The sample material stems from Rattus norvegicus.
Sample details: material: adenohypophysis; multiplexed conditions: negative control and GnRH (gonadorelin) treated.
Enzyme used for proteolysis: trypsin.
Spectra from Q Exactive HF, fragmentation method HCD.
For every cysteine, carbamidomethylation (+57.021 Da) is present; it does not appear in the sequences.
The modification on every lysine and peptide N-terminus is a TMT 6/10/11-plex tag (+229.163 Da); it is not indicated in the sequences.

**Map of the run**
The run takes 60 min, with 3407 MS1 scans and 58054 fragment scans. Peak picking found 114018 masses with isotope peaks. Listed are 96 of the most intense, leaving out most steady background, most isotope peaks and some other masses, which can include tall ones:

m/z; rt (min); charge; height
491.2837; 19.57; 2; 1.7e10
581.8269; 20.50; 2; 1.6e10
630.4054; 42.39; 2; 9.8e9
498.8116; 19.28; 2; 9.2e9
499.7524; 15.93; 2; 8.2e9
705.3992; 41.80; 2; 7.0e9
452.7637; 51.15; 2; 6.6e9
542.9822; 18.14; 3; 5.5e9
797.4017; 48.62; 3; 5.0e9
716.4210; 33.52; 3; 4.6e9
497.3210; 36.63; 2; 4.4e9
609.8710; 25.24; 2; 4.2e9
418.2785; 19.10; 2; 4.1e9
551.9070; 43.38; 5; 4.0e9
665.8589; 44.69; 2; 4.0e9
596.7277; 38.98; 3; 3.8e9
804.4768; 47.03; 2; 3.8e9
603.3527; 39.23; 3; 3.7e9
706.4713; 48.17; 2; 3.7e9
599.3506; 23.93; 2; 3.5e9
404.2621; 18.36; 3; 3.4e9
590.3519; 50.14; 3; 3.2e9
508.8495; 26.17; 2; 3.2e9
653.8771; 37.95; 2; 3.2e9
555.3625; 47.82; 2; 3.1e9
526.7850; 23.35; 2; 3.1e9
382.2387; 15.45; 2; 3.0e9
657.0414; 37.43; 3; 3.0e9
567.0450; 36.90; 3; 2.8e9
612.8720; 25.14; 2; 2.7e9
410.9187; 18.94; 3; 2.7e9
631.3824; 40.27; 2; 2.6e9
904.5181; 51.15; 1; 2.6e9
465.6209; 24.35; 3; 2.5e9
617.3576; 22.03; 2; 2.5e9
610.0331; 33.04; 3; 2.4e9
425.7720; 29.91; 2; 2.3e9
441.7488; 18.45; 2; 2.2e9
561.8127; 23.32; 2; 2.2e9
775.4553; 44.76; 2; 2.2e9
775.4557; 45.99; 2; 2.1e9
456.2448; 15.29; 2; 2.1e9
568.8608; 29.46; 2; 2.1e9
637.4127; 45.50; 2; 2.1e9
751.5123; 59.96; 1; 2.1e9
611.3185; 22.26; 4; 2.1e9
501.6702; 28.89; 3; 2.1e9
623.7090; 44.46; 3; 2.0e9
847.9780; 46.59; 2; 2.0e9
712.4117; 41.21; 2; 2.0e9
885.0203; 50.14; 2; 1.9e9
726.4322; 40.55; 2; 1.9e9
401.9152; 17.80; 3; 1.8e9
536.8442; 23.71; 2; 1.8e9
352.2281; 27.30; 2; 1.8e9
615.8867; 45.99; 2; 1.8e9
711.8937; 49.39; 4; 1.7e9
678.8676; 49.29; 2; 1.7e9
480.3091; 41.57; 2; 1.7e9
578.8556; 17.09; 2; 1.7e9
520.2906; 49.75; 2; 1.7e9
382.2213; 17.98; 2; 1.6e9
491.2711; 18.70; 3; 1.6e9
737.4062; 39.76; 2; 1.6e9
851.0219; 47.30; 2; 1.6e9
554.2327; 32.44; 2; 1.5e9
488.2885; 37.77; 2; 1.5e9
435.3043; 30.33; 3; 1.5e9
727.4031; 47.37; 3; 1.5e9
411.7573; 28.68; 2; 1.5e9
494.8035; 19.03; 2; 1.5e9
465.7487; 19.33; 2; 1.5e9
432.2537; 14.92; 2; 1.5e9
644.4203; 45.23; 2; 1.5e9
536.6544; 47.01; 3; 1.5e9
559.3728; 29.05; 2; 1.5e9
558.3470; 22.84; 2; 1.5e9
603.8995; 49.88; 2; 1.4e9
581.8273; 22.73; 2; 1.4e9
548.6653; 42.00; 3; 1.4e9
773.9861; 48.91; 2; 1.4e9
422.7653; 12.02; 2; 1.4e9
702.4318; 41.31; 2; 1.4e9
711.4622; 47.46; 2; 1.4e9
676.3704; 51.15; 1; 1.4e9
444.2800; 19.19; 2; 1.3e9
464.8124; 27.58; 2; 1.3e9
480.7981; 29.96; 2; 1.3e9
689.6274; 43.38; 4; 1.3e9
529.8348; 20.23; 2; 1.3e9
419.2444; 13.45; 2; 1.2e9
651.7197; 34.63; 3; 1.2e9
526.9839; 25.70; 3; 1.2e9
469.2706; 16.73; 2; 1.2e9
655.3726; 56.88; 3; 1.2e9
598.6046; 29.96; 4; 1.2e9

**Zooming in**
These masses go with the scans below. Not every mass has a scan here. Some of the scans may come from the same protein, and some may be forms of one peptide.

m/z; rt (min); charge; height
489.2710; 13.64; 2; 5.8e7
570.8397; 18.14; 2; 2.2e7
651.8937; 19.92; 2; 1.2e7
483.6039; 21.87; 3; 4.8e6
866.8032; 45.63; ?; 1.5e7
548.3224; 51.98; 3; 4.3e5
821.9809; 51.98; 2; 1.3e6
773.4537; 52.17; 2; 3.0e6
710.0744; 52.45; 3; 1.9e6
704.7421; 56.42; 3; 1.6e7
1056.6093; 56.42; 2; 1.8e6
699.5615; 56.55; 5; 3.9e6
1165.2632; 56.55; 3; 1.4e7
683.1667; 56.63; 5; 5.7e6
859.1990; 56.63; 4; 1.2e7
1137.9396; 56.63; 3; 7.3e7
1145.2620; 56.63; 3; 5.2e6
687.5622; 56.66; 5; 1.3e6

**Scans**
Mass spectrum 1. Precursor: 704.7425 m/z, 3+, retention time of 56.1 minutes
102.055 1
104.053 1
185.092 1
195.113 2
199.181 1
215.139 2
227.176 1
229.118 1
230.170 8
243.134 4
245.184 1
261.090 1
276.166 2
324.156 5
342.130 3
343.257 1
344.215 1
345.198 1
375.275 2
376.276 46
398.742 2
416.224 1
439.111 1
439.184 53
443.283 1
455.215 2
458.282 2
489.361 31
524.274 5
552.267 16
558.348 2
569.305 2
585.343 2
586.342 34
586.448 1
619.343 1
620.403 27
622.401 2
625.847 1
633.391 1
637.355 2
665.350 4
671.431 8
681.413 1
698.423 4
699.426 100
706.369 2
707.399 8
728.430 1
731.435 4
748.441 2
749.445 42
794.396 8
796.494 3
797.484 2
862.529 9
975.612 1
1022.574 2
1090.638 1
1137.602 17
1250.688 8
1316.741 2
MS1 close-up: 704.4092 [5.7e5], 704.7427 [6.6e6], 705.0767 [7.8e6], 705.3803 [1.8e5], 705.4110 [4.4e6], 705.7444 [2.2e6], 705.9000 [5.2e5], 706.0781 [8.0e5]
Match: N(deam)LQIPPEDLIEMLK
Posterior probability: 95%
Close rivals: none in contention
Protein: Secretogranin-2 (Scg2, P10362)
Peaks accounted for: 102.055 -> immonium E, 104.053 -> immonium M, 195.113 -> internal PP, 199.181 -> internal LI-CO, 215.139 -> internal IE-CO, 227.176 -> internal LI, 229.118 -> internal DL, 230.170 -> whole tag, 243.134 -> internal IE, 245.184 -> y2++, 261.090 -> internal EM, 324.156 -> internal PPE, 342.130 -> internal PED, 345.198 -> b1, 376.276 -> y1, 439.184 -> internal PPED, 455.215 -> internal PEDL, 458.282 -> b2, 489.361 -> y2, 552.267 -> internal PPEDL, 558.348 -> a3, 586.342 -> b3, 620.403 -> y3, 665.350 -> internal PPEDLI, 671.431 -> a4, 681.413 -> b4-H2O, 699.426 -> b4, 707.399 -> y10++, 731.435 -> y4-H2O, 749.445 -> y4, 862.529 -> y5, 975.612 -> y6, 1022.574 -> b7, 1090.638 -> y7, 1137.602 -> b8, 1250.688 -> b9, 1316.741 -> y9

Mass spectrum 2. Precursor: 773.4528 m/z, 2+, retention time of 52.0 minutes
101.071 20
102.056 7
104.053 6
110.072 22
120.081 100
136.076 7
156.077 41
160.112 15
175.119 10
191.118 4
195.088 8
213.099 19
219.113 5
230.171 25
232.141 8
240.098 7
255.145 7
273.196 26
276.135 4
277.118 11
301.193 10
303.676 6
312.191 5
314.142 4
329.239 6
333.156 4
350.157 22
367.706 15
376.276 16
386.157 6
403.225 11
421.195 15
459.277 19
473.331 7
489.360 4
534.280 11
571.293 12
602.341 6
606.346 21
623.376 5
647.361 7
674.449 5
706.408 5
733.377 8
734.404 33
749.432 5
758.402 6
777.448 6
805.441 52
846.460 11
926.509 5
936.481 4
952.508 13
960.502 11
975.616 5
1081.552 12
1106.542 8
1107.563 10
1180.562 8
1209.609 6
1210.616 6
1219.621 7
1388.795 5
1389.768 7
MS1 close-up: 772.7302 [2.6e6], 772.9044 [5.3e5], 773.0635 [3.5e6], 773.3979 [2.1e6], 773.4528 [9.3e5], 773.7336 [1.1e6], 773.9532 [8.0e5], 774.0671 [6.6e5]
Against scan 1, this peptide measures about 566.31 Da lighter. Recurring here: scan 1's y1, y2, y4 and y6. Shifted by that mass: that scan's b8 to 571.293 (b3 here).
Match: PEDLIEMLK
Posterior probability: 75%
Close rivals: none in contention
Protein: Secretogranin-2 (Scg2, P10362), if the peptide is right
Peaks accounted for: 102.056 -> immonium E, 104.053 -> immonium M, 230.171 -> whole tag, 376.276 -> y1, 489.360 -> y2, 571.293 -> b3, 749.432 -> y4, 926.509 -> b6, 975.616 -> y6

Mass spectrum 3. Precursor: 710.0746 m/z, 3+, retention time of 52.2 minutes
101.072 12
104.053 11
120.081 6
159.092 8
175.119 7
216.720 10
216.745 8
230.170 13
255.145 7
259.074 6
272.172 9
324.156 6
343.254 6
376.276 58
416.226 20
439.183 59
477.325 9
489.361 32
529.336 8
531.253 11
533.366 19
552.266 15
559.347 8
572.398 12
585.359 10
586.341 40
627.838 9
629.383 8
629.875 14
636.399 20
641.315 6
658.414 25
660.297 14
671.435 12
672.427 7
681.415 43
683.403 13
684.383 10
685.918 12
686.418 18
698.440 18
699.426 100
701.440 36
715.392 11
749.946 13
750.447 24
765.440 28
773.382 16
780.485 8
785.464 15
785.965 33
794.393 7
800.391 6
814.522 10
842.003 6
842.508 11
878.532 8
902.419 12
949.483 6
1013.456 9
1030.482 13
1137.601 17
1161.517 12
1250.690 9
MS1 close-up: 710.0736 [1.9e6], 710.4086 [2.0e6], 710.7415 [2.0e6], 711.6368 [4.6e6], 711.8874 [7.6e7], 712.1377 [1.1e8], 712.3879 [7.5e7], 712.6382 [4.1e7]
Compared with scan 1, the neutral mass is about 16.00 Da heavier. The peaks in common include scan 1's b3, b4, b8, b9, y1 and y2. Moved by the same mass, divided by the ion's charge: that scan's y3 to 636.399, y4 to 765.440, y5 to 878.532, y10++ to 715.392.
Match: N(deam)LQIPPEDLIEM(ox)LK
Posterior probability: 80%
Close rivals: NLQ(deam)IPPEDLIEM(ox)LK (15%)
Protein: Secretogranin-2 (Scg2, P10362)
Peaks accounted for (best match): 101.072 -> immonium Q, 104.053 -> immonium M, 230.170 -> whole tag, 324.156 -> internal PPE, 376.276 -> y1, 439.183 -> internal PPED, 489.361 -> y2, 552.266 -> internal PPEDL, 572.398 -> y3-CH4SO, 586.341 -> b3, 636.399 -> y3, 671.435 -> a4, 681.415 -> b4-H2O, 699.426 -> b4, 701.440 -> y4-CH4SO, 715.392 -> y10++, 765.440 -> y4, 814.522 -> y5-CH4SO, 878.532 -> y5, 1137.601 -> b8, 1250.690 -> b9

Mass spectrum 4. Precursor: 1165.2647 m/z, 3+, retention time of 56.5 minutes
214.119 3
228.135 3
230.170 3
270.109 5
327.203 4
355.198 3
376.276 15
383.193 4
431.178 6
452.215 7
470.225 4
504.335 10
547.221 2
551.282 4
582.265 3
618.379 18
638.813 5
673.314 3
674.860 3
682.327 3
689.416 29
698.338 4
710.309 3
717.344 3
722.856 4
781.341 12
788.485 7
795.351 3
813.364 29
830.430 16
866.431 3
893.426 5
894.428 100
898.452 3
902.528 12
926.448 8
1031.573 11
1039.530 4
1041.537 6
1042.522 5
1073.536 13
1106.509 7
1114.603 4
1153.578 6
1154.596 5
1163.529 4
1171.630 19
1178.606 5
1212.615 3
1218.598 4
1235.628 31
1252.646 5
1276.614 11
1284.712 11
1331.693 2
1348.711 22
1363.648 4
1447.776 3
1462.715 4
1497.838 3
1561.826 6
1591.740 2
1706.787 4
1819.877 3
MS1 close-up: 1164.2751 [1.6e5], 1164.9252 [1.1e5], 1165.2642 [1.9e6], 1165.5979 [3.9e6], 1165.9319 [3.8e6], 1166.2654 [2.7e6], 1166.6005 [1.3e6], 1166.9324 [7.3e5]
Match: GMM(diox)EALPDGLSVEDILNVLGM(ox)ENVANQK
Posterior probability: 45%
Close rivals: GM(diox)MEALPDGLSVEDILNVLGM(ox)ENVANQK (40%)
Protein: Secretogranin-2 (Scg2, P10362)
Peaks accounted for (best match): 214.119 -> internal NV, 228.135 -> internal LN, 230.170 -> whole tag, 270.109 -> internal PDG, 327.203 -> internal LNV, 376.276 -> y1, 383.193 -> internal LPDG, 431.178 -> internal SVED, 470.225 -> internal PDGLS, 504.335 -> y2, 618.379 -> y3, 674.860 -> y10++, 689.416 -> y4, 710.309 -> b4, 781.341 -> b5, 788.485 -> y5, 866.431 -> a6, 894.428 -> b6, 902.528 -> y6, 1031.573 -> y7, 1106.509 -> b8, 1114.603 -> y8-CH4SO, 1163.529 -> b9, 1171.630 -> y9-CH4SO, 1178.606 -> y8, 1218.598 -> y9-NH3, 1235.628 -> y9, 1276.614 -> b10, 1284.712 -> y10-CH4SO, 1331.693 -> y10-NH3, 1348.711 -> y10, 1363.648 -> b11, 1447.776 -> y11, 1462.715 -> b12, 1561.826 -> y12, 1706.787 -> b14, 1819.877 -> b15

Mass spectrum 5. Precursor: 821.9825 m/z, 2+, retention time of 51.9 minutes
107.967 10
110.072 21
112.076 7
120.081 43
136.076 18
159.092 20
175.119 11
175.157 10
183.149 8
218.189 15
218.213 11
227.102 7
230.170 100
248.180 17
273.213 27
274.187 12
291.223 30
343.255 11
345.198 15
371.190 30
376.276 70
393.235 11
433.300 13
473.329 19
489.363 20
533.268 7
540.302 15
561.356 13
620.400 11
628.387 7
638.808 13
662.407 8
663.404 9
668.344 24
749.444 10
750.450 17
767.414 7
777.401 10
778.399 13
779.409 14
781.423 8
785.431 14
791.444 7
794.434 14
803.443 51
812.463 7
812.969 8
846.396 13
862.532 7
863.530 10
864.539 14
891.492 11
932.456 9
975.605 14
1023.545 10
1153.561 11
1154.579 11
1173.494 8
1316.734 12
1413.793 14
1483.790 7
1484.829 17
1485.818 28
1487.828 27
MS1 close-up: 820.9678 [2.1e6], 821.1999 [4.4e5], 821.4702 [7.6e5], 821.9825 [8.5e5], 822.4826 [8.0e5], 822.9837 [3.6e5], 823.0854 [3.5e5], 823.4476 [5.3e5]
Against scan 1, this peptide measures about 469.26 Da lighter. Recurring here: scan 1's y1, y2, y3, y4, y5, y6 and y9. Shifted by that mass: scan 1's b8 to 668.344 (b4 here), b9 to 781.423 (b5 here).
Match: PPEDLIEMLK
Posterior probability: 99%
Close rivals: none in contention
Protein: Secretogranin-2 (Scg2, P10362)
Peaks accounted for: 230.170 -> whole tag, 376.276 -> y1, 489.363 -> y2, 620.400 -> y3, 668.344 -> b4, 749.444 -> y4, 781.423 -> b5, 812.969 -> precursor-H2O++, 862.532 -> y5, 975.605 -> y6, 1023.545 -> b7, 1154.579 -> b8, 1316.734 -> y9

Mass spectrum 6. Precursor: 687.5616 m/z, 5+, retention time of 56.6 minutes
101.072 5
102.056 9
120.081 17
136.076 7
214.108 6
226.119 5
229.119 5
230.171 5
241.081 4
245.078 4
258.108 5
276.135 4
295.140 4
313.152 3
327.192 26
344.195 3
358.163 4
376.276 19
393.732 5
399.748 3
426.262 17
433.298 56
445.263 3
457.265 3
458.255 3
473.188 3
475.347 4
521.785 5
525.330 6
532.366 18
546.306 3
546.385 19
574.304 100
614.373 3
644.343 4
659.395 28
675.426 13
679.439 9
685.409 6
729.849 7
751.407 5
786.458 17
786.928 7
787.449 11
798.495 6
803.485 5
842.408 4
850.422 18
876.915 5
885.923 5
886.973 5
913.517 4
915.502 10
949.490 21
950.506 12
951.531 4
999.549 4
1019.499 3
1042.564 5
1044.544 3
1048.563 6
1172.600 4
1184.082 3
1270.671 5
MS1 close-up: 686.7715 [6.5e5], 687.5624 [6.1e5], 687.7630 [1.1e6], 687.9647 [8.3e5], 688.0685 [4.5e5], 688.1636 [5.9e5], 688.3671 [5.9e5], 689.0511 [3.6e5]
Match: TNEIVEEQYTPQSLATLESVFQELGK, carrying a sodium ion in place of a proton (+21.982 Da) at an undetermined site
Posterior probability: 90%
Close rivals: none in contention
Protein: Secretogranin-2 (Scg2, P10362)
Peaks accounted for: 101.072 -> immonium Q, 102.056 -> immonium E, 120.081 -> immonium F, 136.076 -> immonium Y, 226.119 -> internal PQ, 229.119 -> internal VE, 230.171 -> whole tag, 258.108 -> internal EQ, 276.135 -> internal FQ, 295.140 -> internal PQS-H2O, 313.152 -> internal PQS, 358.163 -> internal VEE, 376.276 -> y1, 393.732 -> y5-NH3++, 433.298 -> y2, 445.263 -> b2, 546.306 -> a3, 546.385 -> y3, 574.304 -> b3, 644.343 -> y9++, 675.426 -> y4, 751.407 -> y11++, 786.458 -> b5, 786.928 -> y12++, 803.485 -> y5, 915.502 -> b6, 999.549 -> y16++, 1044.544 -> b7, 1172.600 -> b8

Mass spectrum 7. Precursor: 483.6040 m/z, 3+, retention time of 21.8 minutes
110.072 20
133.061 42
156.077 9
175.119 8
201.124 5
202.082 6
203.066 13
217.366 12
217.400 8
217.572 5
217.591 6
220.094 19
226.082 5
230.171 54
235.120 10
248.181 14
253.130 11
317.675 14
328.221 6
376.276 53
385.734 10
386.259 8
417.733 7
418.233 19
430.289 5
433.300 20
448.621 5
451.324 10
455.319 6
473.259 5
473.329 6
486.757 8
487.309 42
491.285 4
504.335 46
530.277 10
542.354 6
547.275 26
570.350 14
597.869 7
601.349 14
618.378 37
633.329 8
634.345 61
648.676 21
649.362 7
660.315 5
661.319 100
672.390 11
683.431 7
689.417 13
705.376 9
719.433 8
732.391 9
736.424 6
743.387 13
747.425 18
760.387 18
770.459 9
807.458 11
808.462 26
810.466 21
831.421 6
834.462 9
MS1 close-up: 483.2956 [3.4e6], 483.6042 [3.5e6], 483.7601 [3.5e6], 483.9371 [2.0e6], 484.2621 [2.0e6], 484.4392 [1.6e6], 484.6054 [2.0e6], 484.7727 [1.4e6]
Match: GMENVANQK
Posterior probability: 99%
Close rivals: none in contention
Protein: Secretogranin-2 (Scg2, P10362)
Peaks accounted for: 230.171 -> whole tag, 376.276 -> y1, 418.233 -> b2, 487.309 -> y2-NH3, 504.335 -> y2, 547.275 -> b3, 601.349 -> y3-NH3, 618.378 -> y3, 661.319 -> b4, 672.390 -> y4-NH3, 689.417 -> y4, 732.391 -> a5, 760.387 -> b5, 831.421 -> b6

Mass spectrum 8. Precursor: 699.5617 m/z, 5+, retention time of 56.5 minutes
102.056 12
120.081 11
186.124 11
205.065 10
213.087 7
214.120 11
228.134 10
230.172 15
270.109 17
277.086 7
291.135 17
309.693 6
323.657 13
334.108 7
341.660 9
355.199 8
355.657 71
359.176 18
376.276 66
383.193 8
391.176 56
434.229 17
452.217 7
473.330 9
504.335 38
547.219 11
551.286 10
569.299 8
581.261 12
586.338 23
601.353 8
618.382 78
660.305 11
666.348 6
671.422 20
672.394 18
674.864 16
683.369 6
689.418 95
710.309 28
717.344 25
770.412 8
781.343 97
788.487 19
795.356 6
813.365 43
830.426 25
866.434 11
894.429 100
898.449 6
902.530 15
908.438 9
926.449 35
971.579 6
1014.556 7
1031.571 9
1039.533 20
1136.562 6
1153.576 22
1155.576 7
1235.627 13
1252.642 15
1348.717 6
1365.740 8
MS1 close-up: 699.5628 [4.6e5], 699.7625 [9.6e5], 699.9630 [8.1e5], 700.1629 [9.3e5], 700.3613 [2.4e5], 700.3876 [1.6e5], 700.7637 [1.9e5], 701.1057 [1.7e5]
Match: GMM(diox)EALPDGLSVEDILNVLGM(ox)ENVANQK
Posterior probability: 25%
Close rivals: GM(diox)MEALPDGLSVEDILNVLGM(ox)ENVANQK (15%)
Protein: Secretogranin-2 (Scg2, P10362), if the peptide is right
Peaks accounted for (best match): 102.056 -> immonium E, 186.124 -> internal NV-CO, 205.065 -> internal GM(ox), 213.087 -> internal PD, 214.120 -> internal NV, 228.134 -> internal LN, 230.172 -> whole tag, 270.109 -> internal PDG, 277.086 -> internal M(ox)E, 309.693 -> y3++, 334.108 -> internal GM(ox)E, 376.276 -> y1, 383.193 -> internal LPDG, 504.335 -> y2, 569.299 -> internal PDGLSV, 581.261 -> b3, 601.353 -> y3-NH3, 618.382 -> y3, 666.348 -> y10-NH3++, 672.394 -> y4-NH3, 674.864 -> y10++, 689.418 -> y4, 710.309 -> b4, 781.343 -> b5, 788.487 -> y5, 866.434 -> a6, 894.429 -> b6, 902.530 -> y6, 1014.556 -> y7-NH3, 1031.571 -> y7, 1235.627 -> y9, 1348.717 -> y10

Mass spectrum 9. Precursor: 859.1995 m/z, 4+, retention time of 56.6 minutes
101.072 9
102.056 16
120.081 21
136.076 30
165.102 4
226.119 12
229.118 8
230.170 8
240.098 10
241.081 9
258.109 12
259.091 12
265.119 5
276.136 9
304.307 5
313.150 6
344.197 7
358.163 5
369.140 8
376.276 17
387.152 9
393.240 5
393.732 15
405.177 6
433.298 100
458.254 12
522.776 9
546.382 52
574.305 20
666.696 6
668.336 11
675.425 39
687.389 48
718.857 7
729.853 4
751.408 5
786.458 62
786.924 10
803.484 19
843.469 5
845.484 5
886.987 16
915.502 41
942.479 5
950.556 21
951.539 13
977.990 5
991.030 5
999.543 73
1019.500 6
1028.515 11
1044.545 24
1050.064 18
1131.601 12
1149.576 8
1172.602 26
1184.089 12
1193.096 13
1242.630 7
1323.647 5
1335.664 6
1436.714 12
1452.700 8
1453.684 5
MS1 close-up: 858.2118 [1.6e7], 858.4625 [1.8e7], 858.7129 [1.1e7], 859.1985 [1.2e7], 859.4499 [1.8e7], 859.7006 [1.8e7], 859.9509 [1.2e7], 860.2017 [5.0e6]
The same neutral mass as scan 6, at another charge and at about the same time. Recurring here: scan 6's y1, y2, y3, y4, y5, y11++, y12++ and y16++.
Match: TNEIVEEQYTPQSLATLESVFQELGK plus a sodium ion in place of a proton (+21.982 Da), site not determined
Posterior probability: 90%
Close rivals: none in contention
Protein: Secretogranin-2 (Scg2, P10362)
Peaks accounted for: 101.072 -> immonium Q, 102.056 -> immonium E, 120.081 -> immonium F, 136.076 -> immonium Y, 226.119 -> internal PQ, 229.118 -> internal VE, 230.170 -> whole tag, 240.098 -> internal EQ-H2O, 241.081 -> internal EE-H2O, 258.109 -> internal EQ, 259.091 -> internal EE, 265.119 -> internal YT, 276.136 -> internal FQ, 313.150 -> internal PQS, 358.163 -> internal VEE, 369.140 -> internal EEQ-H2O, 376.276 -> y1, 387.152 -> internal EEQ, 393.240 -> y5-H2O++, 393.732 -> y5-NH3++, 405.177 -> internal FQE, 433.298 -> y2, 546.382 -> y3, 574.305 -> b3, 675.425 -> y4, 687.389 -> b4, 751.408 -> y11++, 786.458 -> b5, 786.924 -> y12++, 803.484 -> y5, 843.469 -> y13++, 886.987 -> y14++, 915.502 -> b6, 950.556 -> y6, 991.030 -> y16-NH3++, 999.543 -> y16++, 1044.545 -> b7, 1050.064 -> y17++, 1131.601 -> y18++, 1172.602 -> b8, 1335.664 -> b9, 1436.714 -> b10

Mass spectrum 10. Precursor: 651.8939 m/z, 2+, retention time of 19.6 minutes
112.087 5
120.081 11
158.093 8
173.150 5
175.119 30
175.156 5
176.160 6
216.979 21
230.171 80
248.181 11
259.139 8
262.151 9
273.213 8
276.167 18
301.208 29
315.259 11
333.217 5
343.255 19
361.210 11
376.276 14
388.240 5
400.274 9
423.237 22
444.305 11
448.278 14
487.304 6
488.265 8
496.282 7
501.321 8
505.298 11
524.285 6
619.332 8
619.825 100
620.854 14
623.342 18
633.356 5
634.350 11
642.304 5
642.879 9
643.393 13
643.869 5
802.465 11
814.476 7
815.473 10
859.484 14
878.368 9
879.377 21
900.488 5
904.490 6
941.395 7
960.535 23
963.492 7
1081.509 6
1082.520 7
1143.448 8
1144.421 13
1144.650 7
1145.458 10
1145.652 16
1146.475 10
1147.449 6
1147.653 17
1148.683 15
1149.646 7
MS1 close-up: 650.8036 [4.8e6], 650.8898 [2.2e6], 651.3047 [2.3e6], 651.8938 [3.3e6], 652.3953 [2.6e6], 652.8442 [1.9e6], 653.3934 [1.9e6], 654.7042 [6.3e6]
Match: LTGPSNQK
Posterior probability: 90%
Close rivals: none in contention
Protein: Secretogranin-2 (Scg2, P10362)
Peaks accounted for: 230.171 -> whole tag, 315.259 -> a1, 343.255 -> b1, 376.276 -> y1, 444.305 -> b2, 487.304 -> y2-NH3, 501.321 -> b3, 802.465 -> y5, 859.484 -> y6, 960.535 -> y7

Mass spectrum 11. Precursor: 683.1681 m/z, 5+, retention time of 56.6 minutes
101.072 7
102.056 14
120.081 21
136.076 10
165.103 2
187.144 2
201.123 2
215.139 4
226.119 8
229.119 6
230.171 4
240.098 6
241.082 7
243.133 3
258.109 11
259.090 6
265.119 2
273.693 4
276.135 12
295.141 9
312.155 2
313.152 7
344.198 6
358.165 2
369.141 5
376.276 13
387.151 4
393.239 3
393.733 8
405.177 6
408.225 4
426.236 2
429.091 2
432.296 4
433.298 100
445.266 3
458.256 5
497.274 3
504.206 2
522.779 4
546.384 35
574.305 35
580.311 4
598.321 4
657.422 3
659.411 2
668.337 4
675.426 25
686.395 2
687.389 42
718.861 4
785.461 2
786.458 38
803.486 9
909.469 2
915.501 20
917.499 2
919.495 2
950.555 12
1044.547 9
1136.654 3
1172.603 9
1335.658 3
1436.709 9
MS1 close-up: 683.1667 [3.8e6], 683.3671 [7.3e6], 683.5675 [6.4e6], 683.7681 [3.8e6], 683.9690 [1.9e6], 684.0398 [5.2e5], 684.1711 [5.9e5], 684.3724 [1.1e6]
Against scan 9, this peptide measures about 21.96 Da lighter. Recurring here: scan 9's b9, b10, y1, y2, y3, y4, y5 and y6.
Match: TNEIVEEQYTPQSLATLESVFQELGK
Posterior probability: 99%
Close rivals: none in contention
Protein: Secretogranin-2 (Scg2, P10362)
Peaks accounted for: 101.072 -> immonium Q, 102.056 -> immonium E, 120.081 -> immonium F, 136.076 -> immonium Y, 187.144 -> internal TL-CO, 201.123 -> internal SL, 215.139 -> internal TL, 226.119 -> internal PQ, 229.119 -> internal VE, 230.171 -> whole tag, 240.098 -> internal EQ-H2O, 243.133 -> internal EI, 258.109 -> internal EQ, 265.119 -> internal YT, 273.693 -> y3++, 276.135 -> internal FQ, 295.141 -> internal PQS-H2O, 313.152 -> internal PQS, 358.165 -> internal VEE, 369.141 -> internal EEQ-H2O, 376.276 -> y1, 387.151 -> internal EEQ, 393.239 -> y5-H2O++, 393.733 -> y5-NH3++, 405.177 -> internal FQE, 426.236 -> internal PQSL, 433.298 -> y2, 445.266 -> b2, 497.274 -> internal PQSLA, 546.384 -> y3, 574.305 -> b3, 598.321 -> internal PQSLAT, 675.426 -> y4, 687.389 -> b4, 786.458 -> b5, 803.486 -> y5, 915.501 -> b6, 950.555 -> y6, 1044.547 -> b7, 1136.654 -> y8, 1172.603 -> b8, 1335.658 -> b9, 1436.709 -> b10

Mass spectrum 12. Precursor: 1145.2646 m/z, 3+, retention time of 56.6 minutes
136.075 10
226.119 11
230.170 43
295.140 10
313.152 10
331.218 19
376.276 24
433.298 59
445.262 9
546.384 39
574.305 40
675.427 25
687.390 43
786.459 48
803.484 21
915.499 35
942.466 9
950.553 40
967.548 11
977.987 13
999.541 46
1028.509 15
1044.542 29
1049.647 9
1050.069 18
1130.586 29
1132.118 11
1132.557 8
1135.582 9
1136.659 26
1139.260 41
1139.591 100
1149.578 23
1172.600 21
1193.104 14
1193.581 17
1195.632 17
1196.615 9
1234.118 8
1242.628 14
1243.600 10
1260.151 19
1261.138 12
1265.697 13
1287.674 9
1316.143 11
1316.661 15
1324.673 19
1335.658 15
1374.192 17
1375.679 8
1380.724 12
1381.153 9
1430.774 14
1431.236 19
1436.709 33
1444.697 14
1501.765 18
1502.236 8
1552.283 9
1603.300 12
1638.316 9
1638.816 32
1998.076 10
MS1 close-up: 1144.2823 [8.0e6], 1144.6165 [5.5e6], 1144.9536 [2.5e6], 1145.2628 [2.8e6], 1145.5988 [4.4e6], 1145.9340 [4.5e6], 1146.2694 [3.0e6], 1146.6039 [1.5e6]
The same neutral mass as scan 6, at another charge and at about the same time. Shared peaks include that scan's b7, b8, y1, y2, y3, y4, y5 and y16++.
Match: TNEIVEEQYTPQSLATLESVFQELGK with a sodium ion in place of a proton (+21.982 Da) (unlocalised)
Posterior probability: 90%
Close rivals: none in contention
Protein: Secretogranin-2 (Scg2, P10362)
Peaks accounted for: 136.075 -> immonium Y, 226.119 -> internal PQ, 230.170 -> whole tag, 295.140 -> internal PQS-H2O, 313.152 -> internal PQS, 331.218 -> b1, 376.276 -> y1, 433.298 -> y2, 445.262 -> b2, 546.384 -> y3, 574.305 -> b3, 675.427 -> y4, 687.390 -> b4, 786.459 -> b5, 803.484 -> y5, 915.499 -> b6, 950.553 -> y6, 999.541 -> y16++, 1044.542 -> b7, 1050.069 -> y17++, 1136.659 -> y8, 1139.260 -> precursor-H2O+++, 1139.591 -> precursor-NH3+++, 1172.600 -> b8, 1195.632 -> y19++, 1260.151 -> y20++, 1287.674 -> y9, 1316.143 -> y21-NH3++, 1324.673 -> y21++, 1335.658 -> b9, 1374.192 -> y22++, 1436.709 -> b10, 1552.283 -> y25++, 1998.076 -> y16

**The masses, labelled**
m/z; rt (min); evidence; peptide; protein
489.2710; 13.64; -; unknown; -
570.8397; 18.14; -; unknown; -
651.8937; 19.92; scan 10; LTGPSNQK; Scg2
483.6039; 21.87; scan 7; GMENVANQK; Scg2
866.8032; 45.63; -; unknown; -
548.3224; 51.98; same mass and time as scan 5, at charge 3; PPEDLIEMLK; Scg2
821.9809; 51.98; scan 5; PPEDLIEMLK; Scg2
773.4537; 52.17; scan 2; PEDLIEMLK (uncertain); Scg2, if the peptide is right
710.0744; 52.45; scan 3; N(deam)LQIPPEDLIEM(ox)LK (site uncertain); Scg2
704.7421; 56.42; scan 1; N(deam)LQIPPEDLIEMLK; Scg2
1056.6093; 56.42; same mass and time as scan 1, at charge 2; N(deam)LQIPPEDLIEMLK; Scg2
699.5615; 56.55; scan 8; GMM(diox)EALPDGLSVEDILNVLGM(ox)ENVANQK (only a guess); Scg2, if the peptide is right
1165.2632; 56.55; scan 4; GMM(diox)EALPDGLSVEDILNVLGM(ox)ENVANQK (site uncertain); Scg2
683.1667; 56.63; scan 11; TNEIVEEQYTPQSLATLESVFQELGK; Scg2
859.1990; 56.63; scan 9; TNEIVEEQYTPQSLATLESVFQELGK, carrying a sodium ion in place of a proton (+21.982 Da) at an undetermined site; Scg2
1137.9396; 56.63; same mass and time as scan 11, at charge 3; TNEIVEEQYTPQSLATLESVFQELGK; Scg2
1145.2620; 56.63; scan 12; TNEIVEEQYTPQSLATLESVFQELGK and a sodium ion in place of a proton (+21.982 Da), position not fixed by the fragments; Scg2
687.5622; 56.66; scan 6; TNEIVEEQYTPQSLATLESVFQELGK, carrying a sodium ion in place of a proton (+21.982 Da) at an undetermined site; Scg2

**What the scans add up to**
- Scans 1, 3, 4, 5, 6, 7, 9, 10, 11 and 12: 6 peptides of Secretogranin-2 (Scg2, P10362). These scans cover residues 184-217, 359-372 and 424-451 of its 619 residues. Scans 2 and 8 may belong here too.